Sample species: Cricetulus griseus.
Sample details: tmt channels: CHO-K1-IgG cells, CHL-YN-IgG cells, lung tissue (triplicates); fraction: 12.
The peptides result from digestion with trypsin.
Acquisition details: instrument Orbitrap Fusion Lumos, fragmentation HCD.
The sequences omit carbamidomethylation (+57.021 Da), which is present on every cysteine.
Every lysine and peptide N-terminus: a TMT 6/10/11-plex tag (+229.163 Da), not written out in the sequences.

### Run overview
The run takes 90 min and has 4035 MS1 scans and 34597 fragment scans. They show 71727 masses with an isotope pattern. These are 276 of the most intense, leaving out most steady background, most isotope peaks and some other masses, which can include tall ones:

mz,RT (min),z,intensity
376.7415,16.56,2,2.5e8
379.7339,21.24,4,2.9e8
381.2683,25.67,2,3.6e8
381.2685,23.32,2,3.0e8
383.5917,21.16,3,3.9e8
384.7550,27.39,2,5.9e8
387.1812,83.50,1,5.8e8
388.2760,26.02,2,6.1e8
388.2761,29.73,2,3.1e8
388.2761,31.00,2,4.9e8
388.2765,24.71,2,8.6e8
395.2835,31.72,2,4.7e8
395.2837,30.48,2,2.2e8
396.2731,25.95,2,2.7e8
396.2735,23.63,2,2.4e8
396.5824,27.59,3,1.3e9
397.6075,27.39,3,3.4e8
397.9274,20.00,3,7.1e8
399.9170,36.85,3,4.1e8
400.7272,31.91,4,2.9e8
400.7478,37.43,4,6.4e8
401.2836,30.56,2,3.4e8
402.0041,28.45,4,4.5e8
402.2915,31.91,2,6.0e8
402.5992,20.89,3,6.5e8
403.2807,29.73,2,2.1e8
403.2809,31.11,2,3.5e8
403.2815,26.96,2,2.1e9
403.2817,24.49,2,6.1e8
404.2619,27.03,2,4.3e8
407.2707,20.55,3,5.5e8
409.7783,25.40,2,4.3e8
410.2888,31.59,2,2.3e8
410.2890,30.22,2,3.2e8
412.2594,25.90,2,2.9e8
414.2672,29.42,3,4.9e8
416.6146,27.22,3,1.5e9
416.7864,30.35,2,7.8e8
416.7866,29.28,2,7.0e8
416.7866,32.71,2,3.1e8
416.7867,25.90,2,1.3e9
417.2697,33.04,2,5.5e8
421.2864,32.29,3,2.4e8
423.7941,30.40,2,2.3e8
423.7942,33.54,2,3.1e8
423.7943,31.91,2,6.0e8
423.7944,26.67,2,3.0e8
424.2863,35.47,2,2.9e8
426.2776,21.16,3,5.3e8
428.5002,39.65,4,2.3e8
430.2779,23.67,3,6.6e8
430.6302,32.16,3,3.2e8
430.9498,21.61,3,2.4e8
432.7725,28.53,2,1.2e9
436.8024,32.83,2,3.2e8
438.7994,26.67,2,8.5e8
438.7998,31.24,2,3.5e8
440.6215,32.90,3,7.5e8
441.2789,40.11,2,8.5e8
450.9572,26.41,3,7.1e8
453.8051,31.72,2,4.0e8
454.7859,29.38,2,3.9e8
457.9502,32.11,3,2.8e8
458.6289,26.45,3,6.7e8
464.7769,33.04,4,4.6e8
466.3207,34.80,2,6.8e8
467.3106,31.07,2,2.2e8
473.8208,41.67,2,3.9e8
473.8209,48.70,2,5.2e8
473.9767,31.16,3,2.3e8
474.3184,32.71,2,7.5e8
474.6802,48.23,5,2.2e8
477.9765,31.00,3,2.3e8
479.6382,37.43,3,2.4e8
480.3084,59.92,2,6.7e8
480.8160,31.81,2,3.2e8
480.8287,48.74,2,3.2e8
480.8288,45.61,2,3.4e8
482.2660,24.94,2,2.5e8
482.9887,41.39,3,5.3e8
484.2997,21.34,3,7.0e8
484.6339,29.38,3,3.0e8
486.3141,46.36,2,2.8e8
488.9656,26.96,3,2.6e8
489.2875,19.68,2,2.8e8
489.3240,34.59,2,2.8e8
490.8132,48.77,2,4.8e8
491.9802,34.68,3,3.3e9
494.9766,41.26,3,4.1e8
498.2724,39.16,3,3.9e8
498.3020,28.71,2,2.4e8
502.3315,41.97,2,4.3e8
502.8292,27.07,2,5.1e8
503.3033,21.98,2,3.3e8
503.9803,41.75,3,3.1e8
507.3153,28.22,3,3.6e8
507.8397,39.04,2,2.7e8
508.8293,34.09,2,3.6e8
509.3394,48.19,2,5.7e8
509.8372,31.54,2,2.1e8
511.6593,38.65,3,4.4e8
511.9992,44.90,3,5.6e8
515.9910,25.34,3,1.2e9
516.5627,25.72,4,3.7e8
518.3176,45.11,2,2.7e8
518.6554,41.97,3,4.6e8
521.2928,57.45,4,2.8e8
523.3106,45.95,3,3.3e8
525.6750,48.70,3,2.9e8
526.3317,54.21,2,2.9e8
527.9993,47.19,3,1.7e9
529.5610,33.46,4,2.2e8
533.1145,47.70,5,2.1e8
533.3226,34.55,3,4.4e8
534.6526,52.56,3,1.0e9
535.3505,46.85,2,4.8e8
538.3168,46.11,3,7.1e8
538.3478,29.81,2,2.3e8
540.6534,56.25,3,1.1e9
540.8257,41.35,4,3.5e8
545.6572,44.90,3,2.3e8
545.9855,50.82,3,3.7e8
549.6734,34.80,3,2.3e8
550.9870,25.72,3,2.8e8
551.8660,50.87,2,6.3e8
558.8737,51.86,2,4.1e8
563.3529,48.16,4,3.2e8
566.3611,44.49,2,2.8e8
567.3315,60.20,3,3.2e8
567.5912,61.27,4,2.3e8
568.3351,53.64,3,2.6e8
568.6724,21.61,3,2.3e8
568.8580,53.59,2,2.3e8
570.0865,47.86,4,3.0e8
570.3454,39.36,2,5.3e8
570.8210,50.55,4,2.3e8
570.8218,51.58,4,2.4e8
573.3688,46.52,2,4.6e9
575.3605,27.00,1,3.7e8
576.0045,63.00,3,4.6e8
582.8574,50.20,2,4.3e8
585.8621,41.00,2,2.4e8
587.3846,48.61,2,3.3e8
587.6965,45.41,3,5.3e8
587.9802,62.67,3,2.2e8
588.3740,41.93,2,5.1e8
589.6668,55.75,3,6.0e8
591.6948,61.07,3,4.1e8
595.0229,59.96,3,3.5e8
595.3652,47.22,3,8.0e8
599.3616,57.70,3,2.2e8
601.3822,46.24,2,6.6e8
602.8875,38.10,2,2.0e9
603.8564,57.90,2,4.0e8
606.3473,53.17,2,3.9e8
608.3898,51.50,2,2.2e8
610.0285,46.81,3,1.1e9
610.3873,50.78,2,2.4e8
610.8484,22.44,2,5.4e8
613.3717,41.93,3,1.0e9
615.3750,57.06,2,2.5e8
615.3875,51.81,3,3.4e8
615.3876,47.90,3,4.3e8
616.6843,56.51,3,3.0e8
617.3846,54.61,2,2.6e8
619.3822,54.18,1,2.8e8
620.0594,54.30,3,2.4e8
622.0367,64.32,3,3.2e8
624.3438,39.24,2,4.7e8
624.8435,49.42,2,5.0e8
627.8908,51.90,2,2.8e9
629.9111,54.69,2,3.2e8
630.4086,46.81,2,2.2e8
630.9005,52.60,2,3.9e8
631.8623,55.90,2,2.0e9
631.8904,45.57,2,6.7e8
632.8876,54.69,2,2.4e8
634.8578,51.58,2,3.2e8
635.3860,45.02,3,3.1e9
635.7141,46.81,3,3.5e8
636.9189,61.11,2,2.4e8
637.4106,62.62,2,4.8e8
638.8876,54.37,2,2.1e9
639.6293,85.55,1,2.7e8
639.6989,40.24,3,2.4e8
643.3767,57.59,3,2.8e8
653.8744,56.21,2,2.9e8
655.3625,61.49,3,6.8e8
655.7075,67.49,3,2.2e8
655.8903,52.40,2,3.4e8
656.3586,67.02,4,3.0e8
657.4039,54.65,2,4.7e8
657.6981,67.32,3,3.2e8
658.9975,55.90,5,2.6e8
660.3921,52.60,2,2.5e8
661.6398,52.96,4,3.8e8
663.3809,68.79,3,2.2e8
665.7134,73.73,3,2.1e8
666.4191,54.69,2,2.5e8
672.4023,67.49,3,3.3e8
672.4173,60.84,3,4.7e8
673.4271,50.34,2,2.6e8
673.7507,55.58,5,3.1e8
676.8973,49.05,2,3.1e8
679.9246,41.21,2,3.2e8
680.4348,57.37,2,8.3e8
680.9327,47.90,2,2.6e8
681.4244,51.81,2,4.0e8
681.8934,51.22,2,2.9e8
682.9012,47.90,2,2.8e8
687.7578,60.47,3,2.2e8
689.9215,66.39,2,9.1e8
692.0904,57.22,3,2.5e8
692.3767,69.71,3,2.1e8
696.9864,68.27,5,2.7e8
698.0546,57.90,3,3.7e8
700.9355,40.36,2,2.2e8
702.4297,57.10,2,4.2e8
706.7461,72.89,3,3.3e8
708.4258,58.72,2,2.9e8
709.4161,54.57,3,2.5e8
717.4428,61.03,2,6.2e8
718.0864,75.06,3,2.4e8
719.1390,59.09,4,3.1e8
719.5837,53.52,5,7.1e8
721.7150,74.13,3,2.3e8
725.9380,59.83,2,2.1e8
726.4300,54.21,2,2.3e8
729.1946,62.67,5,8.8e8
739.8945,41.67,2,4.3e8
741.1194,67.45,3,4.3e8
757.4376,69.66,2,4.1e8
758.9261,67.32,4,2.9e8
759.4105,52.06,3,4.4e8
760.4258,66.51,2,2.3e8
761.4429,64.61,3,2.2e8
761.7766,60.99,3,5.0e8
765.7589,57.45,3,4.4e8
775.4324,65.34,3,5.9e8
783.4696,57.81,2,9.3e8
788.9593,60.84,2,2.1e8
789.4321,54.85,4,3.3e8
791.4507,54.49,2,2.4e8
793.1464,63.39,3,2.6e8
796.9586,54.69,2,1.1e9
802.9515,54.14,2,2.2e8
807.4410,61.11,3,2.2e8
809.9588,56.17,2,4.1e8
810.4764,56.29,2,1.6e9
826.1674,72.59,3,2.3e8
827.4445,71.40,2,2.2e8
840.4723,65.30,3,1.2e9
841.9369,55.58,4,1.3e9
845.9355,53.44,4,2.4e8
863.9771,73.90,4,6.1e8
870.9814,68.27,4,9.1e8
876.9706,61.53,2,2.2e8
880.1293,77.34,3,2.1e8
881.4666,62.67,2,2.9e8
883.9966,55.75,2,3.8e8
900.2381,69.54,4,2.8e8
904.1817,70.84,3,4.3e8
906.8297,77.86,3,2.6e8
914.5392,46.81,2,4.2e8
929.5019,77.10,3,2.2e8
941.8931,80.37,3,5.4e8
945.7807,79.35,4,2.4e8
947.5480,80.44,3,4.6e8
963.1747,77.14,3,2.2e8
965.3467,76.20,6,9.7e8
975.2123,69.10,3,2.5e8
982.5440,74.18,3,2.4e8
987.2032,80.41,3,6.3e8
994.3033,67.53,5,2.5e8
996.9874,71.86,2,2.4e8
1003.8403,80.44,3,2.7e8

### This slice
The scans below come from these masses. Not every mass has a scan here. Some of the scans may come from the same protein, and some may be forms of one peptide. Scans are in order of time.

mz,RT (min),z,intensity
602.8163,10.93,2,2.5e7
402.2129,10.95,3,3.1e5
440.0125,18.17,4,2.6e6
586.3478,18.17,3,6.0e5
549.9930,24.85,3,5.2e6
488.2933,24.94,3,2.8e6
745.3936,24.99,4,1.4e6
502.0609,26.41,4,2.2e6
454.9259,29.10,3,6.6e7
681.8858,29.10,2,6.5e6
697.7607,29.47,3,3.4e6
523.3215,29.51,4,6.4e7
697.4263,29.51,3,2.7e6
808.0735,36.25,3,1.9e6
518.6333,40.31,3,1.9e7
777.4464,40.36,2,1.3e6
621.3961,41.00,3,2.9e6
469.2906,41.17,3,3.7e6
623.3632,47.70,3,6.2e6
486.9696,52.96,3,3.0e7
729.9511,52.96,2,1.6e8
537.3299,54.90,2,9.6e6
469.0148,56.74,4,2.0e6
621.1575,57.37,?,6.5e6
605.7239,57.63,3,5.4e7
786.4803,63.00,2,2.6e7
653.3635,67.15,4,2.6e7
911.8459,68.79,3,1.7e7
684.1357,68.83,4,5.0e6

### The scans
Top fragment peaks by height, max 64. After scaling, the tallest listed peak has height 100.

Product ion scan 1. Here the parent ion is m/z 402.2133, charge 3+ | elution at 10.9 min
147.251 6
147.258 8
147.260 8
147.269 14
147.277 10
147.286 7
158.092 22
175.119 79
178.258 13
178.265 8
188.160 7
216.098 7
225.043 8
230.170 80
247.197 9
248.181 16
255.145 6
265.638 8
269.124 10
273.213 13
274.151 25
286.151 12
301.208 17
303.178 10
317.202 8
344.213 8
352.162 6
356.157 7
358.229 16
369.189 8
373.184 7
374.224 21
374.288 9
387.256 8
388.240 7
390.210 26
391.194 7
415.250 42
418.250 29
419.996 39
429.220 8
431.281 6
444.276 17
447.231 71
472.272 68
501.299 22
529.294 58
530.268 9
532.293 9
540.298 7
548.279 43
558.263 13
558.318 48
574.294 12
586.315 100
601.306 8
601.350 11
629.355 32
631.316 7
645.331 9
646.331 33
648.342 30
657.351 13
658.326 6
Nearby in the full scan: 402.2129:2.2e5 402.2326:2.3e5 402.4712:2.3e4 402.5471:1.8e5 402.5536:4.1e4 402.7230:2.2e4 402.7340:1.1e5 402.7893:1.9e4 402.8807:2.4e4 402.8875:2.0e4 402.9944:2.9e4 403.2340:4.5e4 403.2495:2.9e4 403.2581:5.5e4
Fragment matches:
y1	175.119
y2	303.178
y3	390.210
y4	447.231
y5	548.279
b1	301.208
b2	358.229
b3	415.250
b4	472.272
b5	529.294
b6	586.315
b7	657.351
y1-NH3	158.092
y2-NH3	286.151
y3-NH3	373.184
y4-H2O	429.220
y5-H2O	530.268
y5-H2O++	265.638
y6-H2O	601.306
y7-H2O	658.326
a1	273.213
a3	387.256
a4	444.276
a5	501.299
a6	558.318
a7	629.355
internal SQ	216.098
cleaved tag	230.170
Peptide call: AGGGGGATGSQR (confident, 99%)
From: Centromere protein V (Cenpv, A0A8C2M1X8)

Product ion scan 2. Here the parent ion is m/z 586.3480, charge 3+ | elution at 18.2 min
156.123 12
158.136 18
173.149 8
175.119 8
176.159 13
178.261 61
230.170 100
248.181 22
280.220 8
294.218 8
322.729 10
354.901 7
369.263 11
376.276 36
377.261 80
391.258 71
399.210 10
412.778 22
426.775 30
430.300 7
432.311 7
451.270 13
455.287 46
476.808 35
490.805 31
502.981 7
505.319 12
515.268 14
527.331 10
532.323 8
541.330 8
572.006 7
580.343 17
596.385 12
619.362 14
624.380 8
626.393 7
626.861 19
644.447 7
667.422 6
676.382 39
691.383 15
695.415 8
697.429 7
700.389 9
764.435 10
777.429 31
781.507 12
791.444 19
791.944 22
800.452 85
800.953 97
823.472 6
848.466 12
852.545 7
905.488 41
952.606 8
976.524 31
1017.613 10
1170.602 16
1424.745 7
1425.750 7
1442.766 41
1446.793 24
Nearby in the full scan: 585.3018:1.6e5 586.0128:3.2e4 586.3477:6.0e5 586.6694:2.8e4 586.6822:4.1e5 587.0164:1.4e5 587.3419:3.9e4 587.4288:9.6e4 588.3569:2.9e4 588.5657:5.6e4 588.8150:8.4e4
Fragment matches:
y1	376.276
y2	505.319
y3	619.362
y4	676.382
y5	777.429
y6	848.466
y7	905.488
y8	976.524
y10	1170.602
b1++	294.218
b2	644.447
b2++	322.729
b3	781.507
b3++	391.258
b4	852.545
b4++	426.775
b5++	455.287
b6++	490.805
b7++	541.330
b9++	626.861
b10++	691.383
b7-H2O++	532.323
precursor-H2O+++	580.343
cleaved tag	230.170
Peptide call: KGHAGATGNEK (confident, 99%)
From: Myosin light chain kinase, smooth muscle (A0A8C2QN66)

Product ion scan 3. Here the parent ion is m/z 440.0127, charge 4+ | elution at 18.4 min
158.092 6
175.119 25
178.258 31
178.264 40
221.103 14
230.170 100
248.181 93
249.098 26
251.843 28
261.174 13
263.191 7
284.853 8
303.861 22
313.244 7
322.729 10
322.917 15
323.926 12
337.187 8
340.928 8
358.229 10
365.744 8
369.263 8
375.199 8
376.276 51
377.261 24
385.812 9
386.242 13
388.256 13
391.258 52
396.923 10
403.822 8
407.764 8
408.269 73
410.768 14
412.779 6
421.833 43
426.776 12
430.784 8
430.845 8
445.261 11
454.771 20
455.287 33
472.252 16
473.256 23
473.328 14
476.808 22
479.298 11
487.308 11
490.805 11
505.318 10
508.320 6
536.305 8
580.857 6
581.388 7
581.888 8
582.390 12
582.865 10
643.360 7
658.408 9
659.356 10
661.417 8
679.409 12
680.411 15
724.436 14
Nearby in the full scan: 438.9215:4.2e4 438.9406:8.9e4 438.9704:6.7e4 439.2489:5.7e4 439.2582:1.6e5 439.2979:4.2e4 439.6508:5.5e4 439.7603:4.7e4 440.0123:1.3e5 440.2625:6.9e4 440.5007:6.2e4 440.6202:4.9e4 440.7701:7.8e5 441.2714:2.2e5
Same neutral mass as scan 2, at another charge and at about the same time. The peaks in common include scan 2's b2++, b3++, b4++, b5++, b6++, y1 and y2.
Fragment matches:
y1	376.276
y2	505.318
b2++	322.729
b3++	391.258
b3+++	261.174
b4++	426.776
b4+++	284.853
b5++	455.287
b5+++	303.861
b6++	490.805
y2-H2O	487.308
y4-NH3	659.356
cleaved tag	230.170
Peptide call: KGHAGATGNEK (confident, 99%)
From: Myosin light chain kinase, smooth muscle (A0A8C2QN66)

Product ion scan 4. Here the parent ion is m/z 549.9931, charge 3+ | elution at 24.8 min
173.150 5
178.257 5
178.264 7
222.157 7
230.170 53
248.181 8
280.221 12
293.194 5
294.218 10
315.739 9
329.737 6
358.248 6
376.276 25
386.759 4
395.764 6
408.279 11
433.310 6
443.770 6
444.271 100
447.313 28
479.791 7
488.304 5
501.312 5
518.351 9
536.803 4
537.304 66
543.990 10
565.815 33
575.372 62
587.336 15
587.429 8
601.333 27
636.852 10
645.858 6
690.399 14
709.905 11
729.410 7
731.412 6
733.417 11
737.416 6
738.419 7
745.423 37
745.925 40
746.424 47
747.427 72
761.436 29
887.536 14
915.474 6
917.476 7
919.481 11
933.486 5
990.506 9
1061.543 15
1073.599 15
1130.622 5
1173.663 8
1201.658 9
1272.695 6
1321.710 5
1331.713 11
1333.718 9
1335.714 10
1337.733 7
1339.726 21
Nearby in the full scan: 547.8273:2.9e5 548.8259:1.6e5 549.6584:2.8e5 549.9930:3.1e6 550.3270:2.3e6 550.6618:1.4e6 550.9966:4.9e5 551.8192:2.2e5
Fragment matches:
y1	376.276
y2	447.313
y3	518.351
y4	575.372
y5	690.399
y6	761.436
y8	933.486
y9	990.506
y10	1061.543
b1	587.429
b1++	294.218
b2++	329.737
b3++	358.248
b4++	386.759
b5	887.536
b5++	444.271
b6++	479.791
b7	1073.599
b7++	537.304
b8	1130.622
b8++	565.815
b9	1201.658
b9++	601.333
b10	1272.695
b10++	636.852
y8-H2O	915.474
a9	1173.663
precursor-H2O+++	543.990
cleaved tag	230.170
Peptide call: KAGGDADGAAK (confident, 99%)
From: 60S ribosomal protein L6 (LOC100770677, A0A3L7HPP8)

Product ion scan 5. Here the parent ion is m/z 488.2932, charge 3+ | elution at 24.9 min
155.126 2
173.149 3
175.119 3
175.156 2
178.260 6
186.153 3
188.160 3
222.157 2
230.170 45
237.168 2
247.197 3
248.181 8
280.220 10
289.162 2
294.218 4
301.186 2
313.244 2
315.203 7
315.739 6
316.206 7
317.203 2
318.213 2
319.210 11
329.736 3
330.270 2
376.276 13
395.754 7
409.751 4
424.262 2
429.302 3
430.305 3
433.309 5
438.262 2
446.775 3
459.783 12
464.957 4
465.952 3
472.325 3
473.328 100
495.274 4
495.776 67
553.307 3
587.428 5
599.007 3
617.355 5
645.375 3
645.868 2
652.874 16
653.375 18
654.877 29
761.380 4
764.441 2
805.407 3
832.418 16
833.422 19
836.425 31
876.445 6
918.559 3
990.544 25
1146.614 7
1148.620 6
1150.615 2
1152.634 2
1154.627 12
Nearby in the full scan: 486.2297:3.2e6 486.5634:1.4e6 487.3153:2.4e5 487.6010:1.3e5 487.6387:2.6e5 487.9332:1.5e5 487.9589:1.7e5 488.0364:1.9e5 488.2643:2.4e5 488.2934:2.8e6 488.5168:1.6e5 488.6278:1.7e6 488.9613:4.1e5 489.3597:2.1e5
Fragment matches:
y1	376.276
y2	473.328
y2++	237.168
y4	645.375
y5	805.407
y6	876.445
b1	587.428
b1++	294.218
b2++	329.736
b3++	409.751
b4++	438.262
b5	990.544
b5++	495.776
cleaved tag	230.170
Peptide call: KACGDPK (confident, 99%)
From: Nck-associated protein 1 (Nckap1, A0A8C2MBB1)

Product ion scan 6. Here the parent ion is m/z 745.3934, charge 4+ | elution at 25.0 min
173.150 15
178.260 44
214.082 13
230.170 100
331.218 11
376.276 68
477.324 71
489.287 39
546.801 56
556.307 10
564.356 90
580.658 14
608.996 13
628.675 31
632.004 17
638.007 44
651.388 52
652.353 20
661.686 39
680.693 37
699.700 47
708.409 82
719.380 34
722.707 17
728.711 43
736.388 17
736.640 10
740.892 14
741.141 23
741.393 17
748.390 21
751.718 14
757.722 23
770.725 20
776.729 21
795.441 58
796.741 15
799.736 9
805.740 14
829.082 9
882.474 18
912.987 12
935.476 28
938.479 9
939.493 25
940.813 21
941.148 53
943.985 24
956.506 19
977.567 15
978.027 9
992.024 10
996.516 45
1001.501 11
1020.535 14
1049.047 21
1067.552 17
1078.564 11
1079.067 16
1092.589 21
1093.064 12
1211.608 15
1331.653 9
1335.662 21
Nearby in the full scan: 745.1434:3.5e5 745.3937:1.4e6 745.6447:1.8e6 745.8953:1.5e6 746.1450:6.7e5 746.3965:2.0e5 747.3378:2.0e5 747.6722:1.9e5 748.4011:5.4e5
Fragment matches:
y1	376.276
y2	477.324
y3	564.356
y4	651.388
y5	708.409
y6	795.441
y7	882.474
y8	939.493
y9	996.516
y10	1067.552
y12	1211.608
y16++	943.985
y17++	1001.501
b1	331.218
b5	977.567
b5++	489.287
b6	1092.589
b6++	546.801
b9+++	556.307
b11++	912.987
b11+++	608.996
b12++	956.506
b12+++	638.007
b13++	992.024
b13+++	661.686
b14++	1020.535
b14+++	680.693
b15++	1049.047
b15+++	699.700
b16+++	728.711
b17+++	757.722
b18+++	776.729
b19+++	805.740
y16-NH3++	935.476
precursor-H2O++++	740.892
precursor-NH3++++	741.141
cleaved tag	230.170
precursor-NH3++++ M+1	741.393
Peptide call: TSSKDDKGCTGSAGGSSGSSTK (confident, 99%)
From: SAFB-like transcription modulator (Sltm, A0A8C2MUB2)

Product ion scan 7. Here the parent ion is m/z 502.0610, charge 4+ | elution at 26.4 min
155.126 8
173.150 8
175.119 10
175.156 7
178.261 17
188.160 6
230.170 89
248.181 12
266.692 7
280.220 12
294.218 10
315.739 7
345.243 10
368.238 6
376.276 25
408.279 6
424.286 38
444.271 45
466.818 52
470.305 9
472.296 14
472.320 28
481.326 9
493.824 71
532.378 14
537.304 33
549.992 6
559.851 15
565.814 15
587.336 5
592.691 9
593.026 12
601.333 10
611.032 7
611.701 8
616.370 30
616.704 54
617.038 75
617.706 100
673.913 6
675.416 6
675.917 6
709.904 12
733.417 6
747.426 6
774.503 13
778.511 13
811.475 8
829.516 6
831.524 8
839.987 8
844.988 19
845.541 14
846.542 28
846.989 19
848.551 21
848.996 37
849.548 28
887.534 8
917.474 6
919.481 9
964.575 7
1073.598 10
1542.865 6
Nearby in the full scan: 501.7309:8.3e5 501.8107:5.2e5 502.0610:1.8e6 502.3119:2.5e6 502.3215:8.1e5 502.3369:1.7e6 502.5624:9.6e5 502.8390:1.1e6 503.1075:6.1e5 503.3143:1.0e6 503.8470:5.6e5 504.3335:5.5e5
Compared with scan 4, the neutral mass is about 357.26 Da heavier. The peaks in common include scan 4's b1++, b5, b5++, b7, b7++, b8++, b9++ and y1.
Fragment matches:
y1	376.276
y5++	466.818
y7++	559.851
y11++	709.904
b1++	294.218
b5	887.534
b5++	444.271
b7	1073.598
b7++	537.304
b8++	565.814
b9++	601.333
cleaved tag	230.170
Peptide call: KAGGDADGAAKK (confident, 99%)
From: 60S ribosomal protein L6 (LOC100770677, A0A3L7HPP8)

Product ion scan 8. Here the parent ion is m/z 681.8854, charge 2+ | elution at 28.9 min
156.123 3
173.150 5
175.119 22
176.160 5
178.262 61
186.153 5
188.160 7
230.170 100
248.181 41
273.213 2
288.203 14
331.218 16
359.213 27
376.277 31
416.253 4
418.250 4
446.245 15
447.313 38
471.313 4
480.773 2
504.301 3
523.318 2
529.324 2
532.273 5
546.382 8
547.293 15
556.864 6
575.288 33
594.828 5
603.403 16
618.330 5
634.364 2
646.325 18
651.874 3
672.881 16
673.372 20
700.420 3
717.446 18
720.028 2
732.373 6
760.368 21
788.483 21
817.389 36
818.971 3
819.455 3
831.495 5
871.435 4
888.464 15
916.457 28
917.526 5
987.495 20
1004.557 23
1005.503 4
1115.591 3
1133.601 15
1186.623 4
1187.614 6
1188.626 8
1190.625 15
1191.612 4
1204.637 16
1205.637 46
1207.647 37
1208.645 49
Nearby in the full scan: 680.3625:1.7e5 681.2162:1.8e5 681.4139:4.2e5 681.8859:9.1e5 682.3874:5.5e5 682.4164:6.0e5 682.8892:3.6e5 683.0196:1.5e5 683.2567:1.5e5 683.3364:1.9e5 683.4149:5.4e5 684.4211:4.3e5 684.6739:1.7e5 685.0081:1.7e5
Fragment matches:
y1	376.277
y2	447.313
y3	546.382
y4	603.403
y5	717.446
y6	788.483
y7	917.526
y8	1004.557
b1	359.213
b2	446.245
b3	575.288
b4	646.325
b5	760.368
b6	817.389
b7	916.457
b8	987.495
y5-NH3	700.420
a1	331.218
a2	418.250
a3	547.293
a4	618.330
a5	732.373
a7	888.464
precursor-H2O++	672.881
precursor-NH3++	673.372
cleaved tag	230.170
Peptide call: ESEANGVAK (confident, 99%)
From: Signal transducer and activator of transcription (Stat1, G3I9F9)

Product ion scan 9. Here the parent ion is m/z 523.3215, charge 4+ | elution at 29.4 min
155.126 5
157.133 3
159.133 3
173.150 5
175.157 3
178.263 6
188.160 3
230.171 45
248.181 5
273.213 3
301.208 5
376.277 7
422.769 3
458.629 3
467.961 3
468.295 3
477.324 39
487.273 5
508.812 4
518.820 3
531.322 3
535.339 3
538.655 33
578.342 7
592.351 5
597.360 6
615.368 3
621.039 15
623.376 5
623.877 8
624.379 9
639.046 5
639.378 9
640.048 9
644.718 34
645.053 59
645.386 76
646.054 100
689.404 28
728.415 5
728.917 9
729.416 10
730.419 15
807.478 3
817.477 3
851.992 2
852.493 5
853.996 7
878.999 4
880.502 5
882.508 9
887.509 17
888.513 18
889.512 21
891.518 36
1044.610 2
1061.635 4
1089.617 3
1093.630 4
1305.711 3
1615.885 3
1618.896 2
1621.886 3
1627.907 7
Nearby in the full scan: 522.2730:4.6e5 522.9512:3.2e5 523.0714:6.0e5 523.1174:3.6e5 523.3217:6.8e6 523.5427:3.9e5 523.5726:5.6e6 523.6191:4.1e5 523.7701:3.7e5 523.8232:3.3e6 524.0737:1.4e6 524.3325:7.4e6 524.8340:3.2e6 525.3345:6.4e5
Fragment matches:
y1	376.277
y2	477.324
y3	592.351
y4	689.404
y7++	623.877
y8+++	535.339
y10+++	597.360
b1	301.208
b3	487.273
b4++	422.769
b6	1044.610
b7+++	467.961
b9++	807.478
b9+++	538.655
y7-NH3++	615.368
a1	273.213
precursor-H2O++++	518.820
cleaved tag	230.171
b7+++ M+1	468.295
y7++ M+1	624.379
Peptide call: AGEKAEKPDTK (confident, 99%)
From: 60S ribosomal protein L6 (LOC100770677, A0A3L7HPP8)

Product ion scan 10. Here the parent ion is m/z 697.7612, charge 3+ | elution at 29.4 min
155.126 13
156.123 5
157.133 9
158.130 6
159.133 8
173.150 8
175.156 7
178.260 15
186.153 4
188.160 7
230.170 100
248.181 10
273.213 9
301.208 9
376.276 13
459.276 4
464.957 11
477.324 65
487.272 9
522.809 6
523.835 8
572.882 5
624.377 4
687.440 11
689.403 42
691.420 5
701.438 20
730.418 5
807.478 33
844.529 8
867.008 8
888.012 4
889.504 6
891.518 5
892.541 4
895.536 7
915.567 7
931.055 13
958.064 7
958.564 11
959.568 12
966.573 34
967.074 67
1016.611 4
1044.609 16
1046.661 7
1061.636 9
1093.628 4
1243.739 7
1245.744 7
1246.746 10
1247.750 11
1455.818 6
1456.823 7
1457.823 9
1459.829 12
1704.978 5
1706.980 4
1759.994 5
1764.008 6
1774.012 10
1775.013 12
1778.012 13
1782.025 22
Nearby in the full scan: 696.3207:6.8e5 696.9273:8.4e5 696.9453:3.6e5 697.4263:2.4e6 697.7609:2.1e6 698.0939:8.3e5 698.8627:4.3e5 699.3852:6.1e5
Fragment matches:
y1	376.276
y2	477.324
y4	689.403
y5	1046.661
y5++	523.835
y7	1246.746
y10++	895.536
b1	301.208
b3	487.272
b4	844.529
b5	915.567
b6	1044.609
b6++	522.809
b7++	701.438
b9++	807.478
a1	273.213
a3	459.276
a6	1016.611
precursor-H2O+++	691.420
cleaved tag	230.170
y7 M+1	1247.750
Peptide call: AGEKAEKPDTK picked at isotope +1 (confident, 99%)
From: 60S ribosomal protein L6 (LOC100770677, A0A3L7HPP8)

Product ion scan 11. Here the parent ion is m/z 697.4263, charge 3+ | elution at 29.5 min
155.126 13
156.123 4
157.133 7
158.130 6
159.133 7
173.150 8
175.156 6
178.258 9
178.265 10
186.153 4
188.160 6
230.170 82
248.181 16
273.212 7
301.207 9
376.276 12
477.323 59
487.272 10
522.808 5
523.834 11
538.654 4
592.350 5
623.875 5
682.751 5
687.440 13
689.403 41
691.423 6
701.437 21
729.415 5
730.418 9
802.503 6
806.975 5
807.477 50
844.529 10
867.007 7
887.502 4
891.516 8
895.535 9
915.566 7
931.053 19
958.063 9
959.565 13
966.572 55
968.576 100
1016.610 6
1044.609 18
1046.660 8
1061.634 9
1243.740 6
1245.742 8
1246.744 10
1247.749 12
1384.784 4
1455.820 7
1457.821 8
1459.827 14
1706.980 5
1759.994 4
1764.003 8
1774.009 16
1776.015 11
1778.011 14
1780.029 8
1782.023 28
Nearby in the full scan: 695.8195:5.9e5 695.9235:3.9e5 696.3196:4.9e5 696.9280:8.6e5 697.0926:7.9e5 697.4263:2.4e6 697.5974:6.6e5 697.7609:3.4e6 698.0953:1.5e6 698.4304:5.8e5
The same neutral mass as scan 9, in a different charge state and at about the same time. Recurring here: that scan's b3, b6, b9++, y1, y2, y3, y4 and y7++.
Fragment matches:
y1	376.276
y2	477.323
y3	592.350
y4	689.403
y5	1046.660
y5++	523.834
y7	1246.744
y7++	623.875
y8++	802.503
y10++	895.535
b1	301.207
b3	487.272
b4	844.529
b5	915.566
b6	1044.609
b6++	522.808
b7++	701.437
b9++	807.477
a1	273.212
a6	1016.610
precursor-H2O+++	691.423
cleaved tag	230.170
y7 M+1	1247.749
Peptide call: AGEKAEKPDTK (confident, 99%)
From: 60S ribosomal protein L6 (LOC100770677, A0A3L7HPP8)

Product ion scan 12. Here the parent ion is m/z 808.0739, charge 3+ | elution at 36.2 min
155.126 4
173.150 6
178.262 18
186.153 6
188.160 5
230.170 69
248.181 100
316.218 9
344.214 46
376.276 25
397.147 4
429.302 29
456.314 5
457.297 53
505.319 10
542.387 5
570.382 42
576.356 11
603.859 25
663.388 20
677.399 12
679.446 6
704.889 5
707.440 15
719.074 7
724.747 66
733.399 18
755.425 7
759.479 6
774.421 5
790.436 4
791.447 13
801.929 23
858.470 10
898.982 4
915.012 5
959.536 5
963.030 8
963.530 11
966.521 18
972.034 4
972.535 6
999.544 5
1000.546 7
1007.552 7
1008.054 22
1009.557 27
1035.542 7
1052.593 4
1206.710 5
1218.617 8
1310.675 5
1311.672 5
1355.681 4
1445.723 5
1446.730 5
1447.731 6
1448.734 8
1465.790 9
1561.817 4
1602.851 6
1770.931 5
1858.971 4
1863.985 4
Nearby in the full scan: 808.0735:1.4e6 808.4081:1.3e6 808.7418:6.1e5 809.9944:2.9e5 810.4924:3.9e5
Fragment matches: none made
Peptide call: unknown

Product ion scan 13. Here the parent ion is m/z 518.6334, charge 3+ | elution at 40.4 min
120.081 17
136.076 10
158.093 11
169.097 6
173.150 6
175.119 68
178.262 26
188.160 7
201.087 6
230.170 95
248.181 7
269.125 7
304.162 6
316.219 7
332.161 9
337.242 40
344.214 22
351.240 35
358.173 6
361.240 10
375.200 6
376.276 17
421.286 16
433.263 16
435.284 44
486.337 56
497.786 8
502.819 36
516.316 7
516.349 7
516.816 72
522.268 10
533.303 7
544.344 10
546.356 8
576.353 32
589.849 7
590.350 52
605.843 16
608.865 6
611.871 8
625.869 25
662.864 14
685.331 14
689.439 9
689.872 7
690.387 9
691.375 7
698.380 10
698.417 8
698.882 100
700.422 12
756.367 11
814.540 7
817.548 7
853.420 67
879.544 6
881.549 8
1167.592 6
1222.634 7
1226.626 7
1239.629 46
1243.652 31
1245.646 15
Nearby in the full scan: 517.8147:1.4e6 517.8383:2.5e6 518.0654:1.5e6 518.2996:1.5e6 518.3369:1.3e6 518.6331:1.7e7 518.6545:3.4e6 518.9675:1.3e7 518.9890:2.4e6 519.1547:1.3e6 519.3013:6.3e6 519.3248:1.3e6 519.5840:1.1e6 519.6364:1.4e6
Fragment matches:
y1	175.119
y2	304.162
y3	375.200
y4	522.268
y5	685.331
y6	756.367
y7	853.420
y8++	605.843
b1	344.214
b2++	351.240
b4++	435.284
b5++	516.816
b6++	590.350
b7++	625.869
b8++	690.387
y1-NH3	158.093
y3-NH3	358.173
a1	316.219
internal PAY	332.161
imm F	120.081
imm Y	136.076
cleaved tag	230.170
Peptide call: NKPAYFAER (confident, 99%)
From: Annexin (Anxa4, A0A8C2LTE8)

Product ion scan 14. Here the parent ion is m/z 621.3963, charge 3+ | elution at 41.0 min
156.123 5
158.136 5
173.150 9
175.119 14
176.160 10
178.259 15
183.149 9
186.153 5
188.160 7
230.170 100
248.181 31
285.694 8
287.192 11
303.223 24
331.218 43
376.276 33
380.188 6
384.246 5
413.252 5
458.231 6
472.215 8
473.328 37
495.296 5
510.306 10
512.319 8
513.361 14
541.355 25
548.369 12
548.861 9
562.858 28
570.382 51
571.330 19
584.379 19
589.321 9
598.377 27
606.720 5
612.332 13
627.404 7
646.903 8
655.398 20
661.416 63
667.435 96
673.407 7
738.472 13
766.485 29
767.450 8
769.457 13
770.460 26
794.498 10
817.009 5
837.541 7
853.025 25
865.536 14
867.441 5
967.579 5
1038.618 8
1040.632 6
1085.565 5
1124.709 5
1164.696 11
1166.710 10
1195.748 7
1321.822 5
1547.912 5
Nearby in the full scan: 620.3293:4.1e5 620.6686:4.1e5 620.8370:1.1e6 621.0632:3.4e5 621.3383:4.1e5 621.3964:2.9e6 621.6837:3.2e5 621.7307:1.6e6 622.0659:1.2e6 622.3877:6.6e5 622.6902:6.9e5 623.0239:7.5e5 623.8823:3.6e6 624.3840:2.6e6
Fragment matches:
y1	376.276
y2	473.328
y3	570.382
y3++	285.694
y4	667.435
y5	738.472
y6++	548.369
y8	1321.822
y8++	661.416
y10++	766.485
b1	331.218
b3	541.355
b5	767.450
b6	1124.709
b6++	562.858
b7	1195.748
b7++	598.377
b8++	646.903
a1	303.223
a3	513.361
internal PEKA	655.398
internal PIPEK	794.498
internal PIPEKA	865.536
cleaved tag	230.170
Peptide call: TPIPEKAPPPK (confident, 99%)
From: Myosin light chain kinase, smooth muscle (A0A8C2QN66)

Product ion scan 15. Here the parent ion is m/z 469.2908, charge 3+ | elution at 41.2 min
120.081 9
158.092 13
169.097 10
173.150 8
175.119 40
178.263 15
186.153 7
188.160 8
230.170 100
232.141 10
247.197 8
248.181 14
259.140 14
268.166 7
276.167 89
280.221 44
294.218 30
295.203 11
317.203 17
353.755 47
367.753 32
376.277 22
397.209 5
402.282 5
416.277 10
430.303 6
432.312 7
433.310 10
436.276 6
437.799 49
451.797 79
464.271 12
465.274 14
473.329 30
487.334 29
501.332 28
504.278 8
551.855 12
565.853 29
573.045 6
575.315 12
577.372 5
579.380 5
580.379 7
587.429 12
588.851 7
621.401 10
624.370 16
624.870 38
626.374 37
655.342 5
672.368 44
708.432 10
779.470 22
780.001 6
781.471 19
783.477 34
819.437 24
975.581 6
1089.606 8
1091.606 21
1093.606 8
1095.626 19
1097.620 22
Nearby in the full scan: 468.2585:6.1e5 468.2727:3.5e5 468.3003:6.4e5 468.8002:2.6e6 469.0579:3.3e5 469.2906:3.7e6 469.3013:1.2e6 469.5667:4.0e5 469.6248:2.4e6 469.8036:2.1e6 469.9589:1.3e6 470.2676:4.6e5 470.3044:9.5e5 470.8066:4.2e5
Fragment matches:
y1	175.119
y2	276.167
y4	504.278
y5	575.315
y6	672.368
y7	819.437
b1	587.429
b1++	294.218
b2++	367.753
b3++	416.277
b4++	451.797
b5++	501.332
b6++	565.853
y1-NH3	158.092
y2-NH3	259.140
y6-NH3	655.342
internal PAV	268.166
internal PAVE	397.209
imm F	120.081
cleaved tag	230.170
Peptide call: KFPAVETR (confident, 99%)
From: Nck-associated protein 1 (Nckap1, A0A8C2MBB1)

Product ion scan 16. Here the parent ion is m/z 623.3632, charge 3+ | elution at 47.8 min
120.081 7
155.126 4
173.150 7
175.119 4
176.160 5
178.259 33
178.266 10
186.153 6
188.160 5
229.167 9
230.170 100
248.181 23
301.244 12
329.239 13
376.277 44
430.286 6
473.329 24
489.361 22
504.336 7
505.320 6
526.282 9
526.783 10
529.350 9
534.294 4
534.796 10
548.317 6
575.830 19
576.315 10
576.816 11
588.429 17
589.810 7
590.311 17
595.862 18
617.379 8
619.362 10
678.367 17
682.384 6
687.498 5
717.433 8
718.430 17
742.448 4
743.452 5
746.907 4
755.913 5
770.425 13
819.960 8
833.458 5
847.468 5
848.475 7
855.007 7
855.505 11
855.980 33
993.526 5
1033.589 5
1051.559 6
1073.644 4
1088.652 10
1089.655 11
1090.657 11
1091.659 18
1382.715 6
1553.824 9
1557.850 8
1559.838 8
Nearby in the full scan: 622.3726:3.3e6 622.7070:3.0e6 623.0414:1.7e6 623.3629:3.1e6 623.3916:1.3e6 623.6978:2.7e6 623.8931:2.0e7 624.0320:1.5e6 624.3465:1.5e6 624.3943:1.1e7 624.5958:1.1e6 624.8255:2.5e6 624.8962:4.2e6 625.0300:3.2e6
Fragment matches:
y1	376.277
y2	505.320
y3	619.362
y4	718.430
y5	833.458
y6++	595.862
y9++	770.425
b1	329.239
b4	678.367
b6++	575.830
b8++	682.384
b9++	746.907
a1	301.244
imm F	120.081
cleaved tag	230.170
Peptide call: VSFDKDVNEK (confident, 99%)
From: Signal transducer and activator of transcription (Stat1, G3I9F9)

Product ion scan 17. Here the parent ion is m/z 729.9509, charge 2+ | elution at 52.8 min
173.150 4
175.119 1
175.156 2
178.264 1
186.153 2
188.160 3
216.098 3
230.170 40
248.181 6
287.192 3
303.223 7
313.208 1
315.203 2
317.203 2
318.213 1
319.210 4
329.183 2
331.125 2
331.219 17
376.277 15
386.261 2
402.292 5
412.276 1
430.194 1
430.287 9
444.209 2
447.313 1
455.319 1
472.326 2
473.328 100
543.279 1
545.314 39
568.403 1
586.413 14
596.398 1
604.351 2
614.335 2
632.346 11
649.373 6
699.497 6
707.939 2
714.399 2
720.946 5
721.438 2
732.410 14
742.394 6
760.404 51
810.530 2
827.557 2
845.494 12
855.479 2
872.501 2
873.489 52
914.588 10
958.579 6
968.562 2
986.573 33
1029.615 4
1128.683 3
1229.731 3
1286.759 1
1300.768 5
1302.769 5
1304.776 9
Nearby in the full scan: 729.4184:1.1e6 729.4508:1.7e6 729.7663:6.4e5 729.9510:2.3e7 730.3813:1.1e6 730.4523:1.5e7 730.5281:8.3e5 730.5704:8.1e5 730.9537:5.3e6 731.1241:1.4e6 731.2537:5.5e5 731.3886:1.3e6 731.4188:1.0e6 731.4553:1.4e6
Fragment matches:
y1	376.277
y2	473.328
y3	586.413
y4	699.497
y5	827.557
y6	914.588
y7	1029.615
y8	1128.683
b1	331.219
b2	430.287
b3	545.314
b4	632.346
b5	760.404
b6	873.489
b7	986.573
y2-H2O	455.319
y3-H2O	568.403
y5-NH3	810.530
b2-H2O	412.276
b4-H2O	614.335
b5-H2O	742.394
b6-H2O	855.479
b7-H2O	968.562
a1	303.223
a2	402.292
a4	604.351
a5	732.410
a6	845.494
a7	958.579
precursor-H2O++	720.946
precursor-NH3++	721.438
internal SQ	216.098
internal SQL	329.183
internal DSQ	331.125
internal VDSQ	430.194
internal DSQL	444.209
cleaved tag	230.170
Peptide call: TVDSQLLPK (confident, 99%)
From: 60S ribosomal protein L6 (LOC100770677, A0A3L7HPP8)

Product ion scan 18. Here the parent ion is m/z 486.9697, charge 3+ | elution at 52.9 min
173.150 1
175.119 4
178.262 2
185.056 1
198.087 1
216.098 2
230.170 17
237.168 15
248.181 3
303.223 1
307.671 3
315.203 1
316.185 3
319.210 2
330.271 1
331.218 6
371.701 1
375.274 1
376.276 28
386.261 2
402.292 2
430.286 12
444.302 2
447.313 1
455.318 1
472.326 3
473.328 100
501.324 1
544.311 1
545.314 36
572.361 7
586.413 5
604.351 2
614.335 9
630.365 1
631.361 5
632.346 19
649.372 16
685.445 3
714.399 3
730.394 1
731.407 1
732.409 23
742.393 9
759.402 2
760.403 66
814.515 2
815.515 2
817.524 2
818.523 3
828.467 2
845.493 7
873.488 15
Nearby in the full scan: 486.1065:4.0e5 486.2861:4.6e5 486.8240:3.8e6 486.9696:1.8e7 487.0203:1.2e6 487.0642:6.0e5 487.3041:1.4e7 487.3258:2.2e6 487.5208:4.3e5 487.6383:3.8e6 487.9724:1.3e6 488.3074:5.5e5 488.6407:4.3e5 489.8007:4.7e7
The same neutral mass as scan 17, in a different charge state and at about the same time. The peaks in common include scan 17's b2, b3, b4, b5, b6, y1, y2 and y3.
Fragment matches:
y1	376.276
y2	473.328
y2++	237.168
y3	586.413
b1	331.218
b2	430.286
b3	545.314
b4	632.346
b5	760.403
b6	873.488
y2-H2O	455.318
b4-H2O	614.335
b5-H2O	742.393
a1	303.223
a2	402.292
a4	604.351
a5	732.409
a6	845.493
internal SQ-H2O	198.087
internal SQ	216.098
cleaved tag	230.170
Peptide call: TVDSQLLPK (confident, 99%)
From: 60S ribosomal protein L6 (LOC100770677, A0A3L7HPP8)

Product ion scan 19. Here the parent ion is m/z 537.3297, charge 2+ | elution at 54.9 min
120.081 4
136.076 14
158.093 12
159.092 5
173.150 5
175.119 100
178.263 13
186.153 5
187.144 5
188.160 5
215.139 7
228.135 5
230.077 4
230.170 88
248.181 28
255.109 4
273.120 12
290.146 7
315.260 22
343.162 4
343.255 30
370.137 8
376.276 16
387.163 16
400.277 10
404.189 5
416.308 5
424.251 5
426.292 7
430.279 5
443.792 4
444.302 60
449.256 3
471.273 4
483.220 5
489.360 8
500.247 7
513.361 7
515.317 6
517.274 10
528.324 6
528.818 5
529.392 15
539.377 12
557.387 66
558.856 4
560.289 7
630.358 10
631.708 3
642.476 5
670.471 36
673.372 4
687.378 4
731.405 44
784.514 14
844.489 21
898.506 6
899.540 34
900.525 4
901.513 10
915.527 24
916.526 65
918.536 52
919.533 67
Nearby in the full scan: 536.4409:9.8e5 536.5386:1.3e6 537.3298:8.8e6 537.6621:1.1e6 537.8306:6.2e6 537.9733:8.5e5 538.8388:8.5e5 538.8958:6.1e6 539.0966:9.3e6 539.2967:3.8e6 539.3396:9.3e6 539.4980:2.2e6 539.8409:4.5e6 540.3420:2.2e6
Fragment matches:
y1	175.119
y2	290.146
y3	404.189
y4	517.274
y5	630.358
y6	731.405
b1	343.255
b2	444.302
b3	557.387
b4	670.471
b5	784.514
b6	899.540
y1-NH3	158.093
y2-NH3	273.120
y3-NH3	387.163
y4-NH3	500.247
b2-H2O	426.292
b3-H2O	539.377
a1	315.260
a2	416.308
a3	529.392
a4	642.476
precursor-H2O++	528.324
precursor-NH3++	528.818
internal TI-CO	187.144
internal TI	215.139
internal LN	228.135
internal ND	230.077
internal LND	343.162
cleaved tag	230.170
Peptide call: LTILNDR (confident, 99%)
From: Nck-associated protein 1 (Nckap1, A0A8C2MBB1)

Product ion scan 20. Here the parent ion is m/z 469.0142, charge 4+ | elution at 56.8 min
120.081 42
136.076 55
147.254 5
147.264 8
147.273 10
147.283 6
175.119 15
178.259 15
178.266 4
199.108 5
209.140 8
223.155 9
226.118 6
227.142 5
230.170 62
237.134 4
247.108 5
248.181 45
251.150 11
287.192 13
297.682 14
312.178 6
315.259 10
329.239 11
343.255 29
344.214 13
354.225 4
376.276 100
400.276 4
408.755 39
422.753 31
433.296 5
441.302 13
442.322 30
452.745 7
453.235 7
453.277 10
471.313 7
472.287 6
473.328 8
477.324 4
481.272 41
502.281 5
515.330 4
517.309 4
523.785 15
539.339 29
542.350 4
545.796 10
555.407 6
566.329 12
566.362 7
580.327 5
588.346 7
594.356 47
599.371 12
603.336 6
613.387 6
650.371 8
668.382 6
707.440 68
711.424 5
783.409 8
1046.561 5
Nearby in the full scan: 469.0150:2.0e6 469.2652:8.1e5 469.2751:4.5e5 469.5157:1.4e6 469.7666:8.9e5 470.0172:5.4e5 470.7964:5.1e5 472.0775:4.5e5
Fragment matches:
y1	376.276
y2	539.339
y3	668.382
y4	783.409
b1	344.214
b2	481.272
b3	594.356
b3++	297.682
b4	707.440
b4++	354.225
b5++	422.753
b6++	472.287
b8++	603.336
y3-H2O	650.371
a2	453.277
a3	566.362
internal HV-CO	209.140
internal HL-CO	223.155
internal HV	237.134
internal HL	251.150
imm F	120.081
imm Y	136.076
cleaved tag	230.170
Peptide call: NHLLHVFDEYK (confident, 99%)
From: Annexin (Anxa4, A0A8C2LTE8)

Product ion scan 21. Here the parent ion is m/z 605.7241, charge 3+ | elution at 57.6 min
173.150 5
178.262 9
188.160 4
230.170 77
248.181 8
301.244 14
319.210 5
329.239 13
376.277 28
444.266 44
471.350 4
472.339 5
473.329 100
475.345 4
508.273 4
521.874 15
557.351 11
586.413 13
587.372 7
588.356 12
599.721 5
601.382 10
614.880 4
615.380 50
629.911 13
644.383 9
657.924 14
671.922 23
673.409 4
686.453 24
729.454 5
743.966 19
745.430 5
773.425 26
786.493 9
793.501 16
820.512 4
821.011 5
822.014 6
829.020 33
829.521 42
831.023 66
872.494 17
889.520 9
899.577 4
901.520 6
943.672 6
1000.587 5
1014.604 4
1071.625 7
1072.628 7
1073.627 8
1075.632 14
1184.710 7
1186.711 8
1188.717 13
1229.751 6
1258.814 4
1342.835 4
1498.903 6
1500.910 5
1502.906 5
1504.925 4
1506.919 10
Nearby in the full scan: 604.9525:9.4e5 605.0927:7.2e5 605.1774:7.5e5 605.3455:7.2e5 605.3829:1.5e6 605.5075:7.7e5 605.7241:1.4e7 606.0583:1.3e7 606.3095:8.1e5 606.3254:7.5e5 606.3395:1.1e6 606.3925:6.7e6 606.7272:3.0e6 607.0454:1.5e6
Fragment matches:
y1	376.277
y2	473.329
y3	586.413
y4	943.672
y4++	472.339
y5++	521.874
y7	1258.814
y7++	629.911
y8++	686.453
y9++	743.966
b1	329.239
b2	444.266
b3	557.351
b4	644.383
b5	773.425
b6	872.494
b7	1229.751
b7++	615.380
b8	1342.835
b8++	671.922
a1	301.244
a5	745.430
precursor-H2O+++	599.721
internal KI	471.350
internal SEVK	673.409
cleaved tag	230.170
Peptide call: VDISEVKIPK (confident, 99%)
From: 60S ribosomal protein L6 (LOC100770677, A0A3L7HPP8)

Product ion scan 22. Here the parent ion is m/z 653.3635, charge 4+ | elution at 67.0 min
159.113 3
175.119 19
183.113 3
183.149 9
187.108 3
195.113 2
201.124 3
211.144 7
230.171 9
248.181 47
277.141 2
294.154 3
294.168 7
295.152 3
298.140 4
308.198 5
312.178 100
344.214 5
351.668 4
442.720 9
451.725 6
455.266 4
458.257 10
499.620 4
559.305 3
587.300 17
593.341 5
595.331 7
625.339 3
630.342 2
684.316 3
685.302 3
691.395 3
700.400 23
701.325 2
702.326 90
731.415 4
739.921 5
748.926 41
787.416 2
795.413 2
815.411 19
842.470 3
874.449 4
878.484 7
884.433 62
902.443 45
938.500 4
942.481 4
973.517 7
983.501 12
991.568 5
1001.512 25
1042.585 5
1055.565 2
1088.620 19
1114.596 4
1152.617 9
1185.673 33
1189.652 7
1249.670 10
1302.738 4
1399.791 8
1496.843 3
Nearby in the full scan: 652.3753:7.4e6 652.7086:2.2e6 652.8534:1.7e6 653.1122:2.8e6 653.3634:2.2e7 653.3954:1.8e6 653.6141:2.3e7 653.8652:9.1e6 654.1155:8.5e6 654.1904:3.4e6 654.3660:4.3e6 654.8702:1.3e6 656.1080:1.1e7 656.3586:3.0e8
Fragment matches: none made
Peptide call: no reliable match

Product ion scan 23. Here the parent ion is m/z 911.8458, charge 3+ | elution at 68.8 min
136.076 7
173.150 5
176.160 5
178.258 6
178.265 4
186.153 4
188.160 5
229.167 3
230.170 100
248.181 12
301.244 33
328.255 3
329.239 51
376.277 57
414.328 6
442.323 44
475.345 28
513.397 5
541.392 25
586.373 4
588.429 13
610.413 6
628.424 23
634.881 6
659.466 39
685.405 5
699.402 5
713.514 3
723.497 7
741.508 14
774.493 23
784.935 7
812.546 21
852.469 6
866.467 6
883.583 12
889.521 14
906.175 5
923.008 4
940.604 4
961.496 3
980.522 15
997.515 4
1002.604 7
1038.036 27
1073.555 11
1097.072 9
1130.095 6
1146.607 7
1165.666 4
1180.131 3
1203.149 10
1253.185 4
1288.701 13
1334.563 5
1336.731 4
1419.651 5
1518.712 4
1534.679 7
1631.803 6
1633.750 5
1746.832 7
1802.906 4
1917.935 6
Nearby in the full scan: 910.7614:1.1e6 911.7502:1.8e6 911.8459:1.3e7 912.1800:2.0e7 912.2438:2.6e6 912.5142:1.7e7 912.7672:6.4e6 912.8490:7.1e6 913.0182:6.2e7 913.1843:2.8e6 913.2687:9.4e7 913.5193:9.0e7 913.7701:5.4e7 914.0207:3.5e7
Fragment matches:
y1	376.277
y2	475.345
y3	588.429
y4	659.466
y5	774.493
y6	889.521
y7	1002.604
y8	1165.666
y10	1336.731
y16++	961.496
y19++	1097.072
y20++	1146.607
y21++	1203.149
b1	329.239
b2	442.323
b3	541.392
b4	628.424
b5	741.508
b6	812.546
b7	883.583
b8	940.604
b11++	634.881
b12++	699.402
b14++	784.935
b15++	866.467
b16++	923.008
b17++	980.522
b18++	1038.036
b19++	1073.555
b20++	1130.095
b4-H2O	610.413
b5-H2O	723.497
a1	301.244
a2	414.328
a3	513.397
a5	713.514
precursor-NH3+++	906.175
imm Y	136.076
cleaved tag	230.170
Peptide call: VLVSLAAGGRDEGNYLDDALVK (confident, 99%)
From: Annexin (Anxa4, A0A8C2LTE8)

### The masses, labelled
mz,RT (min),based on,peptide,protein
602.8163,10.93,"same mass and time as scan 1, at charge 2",AGGGGGATGSQR,Cenpv
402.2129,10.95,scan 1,AGGGGGATGSQR,Cenpv
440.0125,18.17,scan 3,KGHAGATGNEK,"Myosin light chain kinase, smooth muscle (A0A8C2QN66)"
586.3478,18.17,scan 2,KGHAGATGNEK,"Myosin light chain kinase, smooth muscle (A0A8C2QN66)"
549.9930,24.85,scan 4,KAGGDADGAAK,60S ribosomal protein L6 (A0A3L7HPP8)
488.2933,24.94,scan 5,KACGDPK,Nckap1
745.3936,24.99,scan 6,TSSKDDKGCTGSAGGSSGSSTK,Sltm
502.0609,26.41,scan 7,KAGGDADGAAKK,60S ribosomal protein L6 (A0A3L7HPP8)
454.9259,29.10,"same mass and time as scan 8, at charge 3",ESEANGVAK,Stat1
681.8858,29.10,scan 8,ESEANGVAK,Stat1
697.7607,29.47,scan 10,AGEKAEKPDTK picked at isotope +1,60S ribosomal protein L6 (A0A3L7HPP8)
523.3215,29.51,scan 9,AGEKAEKPDTK,60S ribosomal protein L6 (A0A3L7HPP8)
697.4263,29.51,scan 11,AGEKAEKPDTK,60S ribosomal protein L6 (A0A3L7HPP8)
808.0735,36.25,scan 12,not assigned,-
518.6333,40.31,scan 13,NKPAYFAER,Anxa4
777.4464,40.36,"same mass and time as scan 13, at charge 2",NKPAYFAER,Anxa4
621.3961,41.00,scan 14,TPIPEKAPPPK,"Myosin light chain kinase, smooth muscle (A0A8C2QN66)"
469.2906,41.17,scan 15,KFPAVETR,Nckap1
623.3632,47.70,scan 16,VSFDKDVNEK,Stat1
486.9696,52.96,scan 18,TVDSQLLPK,60S ribosomal protein L6 (A0A3L7HPP8)
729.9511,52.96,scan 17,TVDSQLLPK,60S ribosomal protein L6 (A0A3L7HPP8)
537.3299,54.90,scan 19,LTILNDR,Nckap1
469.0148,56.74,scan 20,NHLLHVFDEYK,Anxa4
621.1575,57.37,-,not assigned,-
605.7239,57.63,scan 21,VDISEVKIPK,60S ribosomal protein L6 (A0A3L7HPP8)
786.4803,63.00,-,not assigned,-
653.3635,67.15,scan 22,not assigned,-
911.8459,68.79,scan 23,VLVSLAAGGRDEGNYLDDALVK,Anxa4
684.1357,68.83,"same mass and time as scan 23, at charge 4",VLVSLAAGGRDEGNYLDDALVK,Anxa4

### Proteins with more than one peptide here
- Scans 2, 3 and 14: 2 peptides of Myosin light chain kinase, smooth muscle (A0A8C2QN66). These scans cover residues 959-969 and 1109-1119 of its 1945 residues.
- Scans 4, 7, 9, 10, 11, 17, 18 and 21: 5 peptides of 60S ribosomal protein L6 (LOC100770677, A0A3L7HPP8). These scans cover residues 2-12, 20-31, 204-213 and 255-263 of its 291 residues.
- Scans 5, 15 and 19: 3 peptides of Nck-associated protein 1 (Nckap1, A0A8C2MBB1). These scans cover residues 17-23, 42-48 and 69-76 of its 1134 residues.
- Scans 8 and 16: 2 peptides of Signal transducer and activator of transcription (Stat1, G3I9F9). These scans cover residues 181-189 and 362-371 of its 749 residues.
- Scans 13, 20 and 23: 3 peptides of Annexin (Anxa4, A0A8C2LTE8). These scans cover residues 151-172, 203-213 and 245-253 of its 319 residues.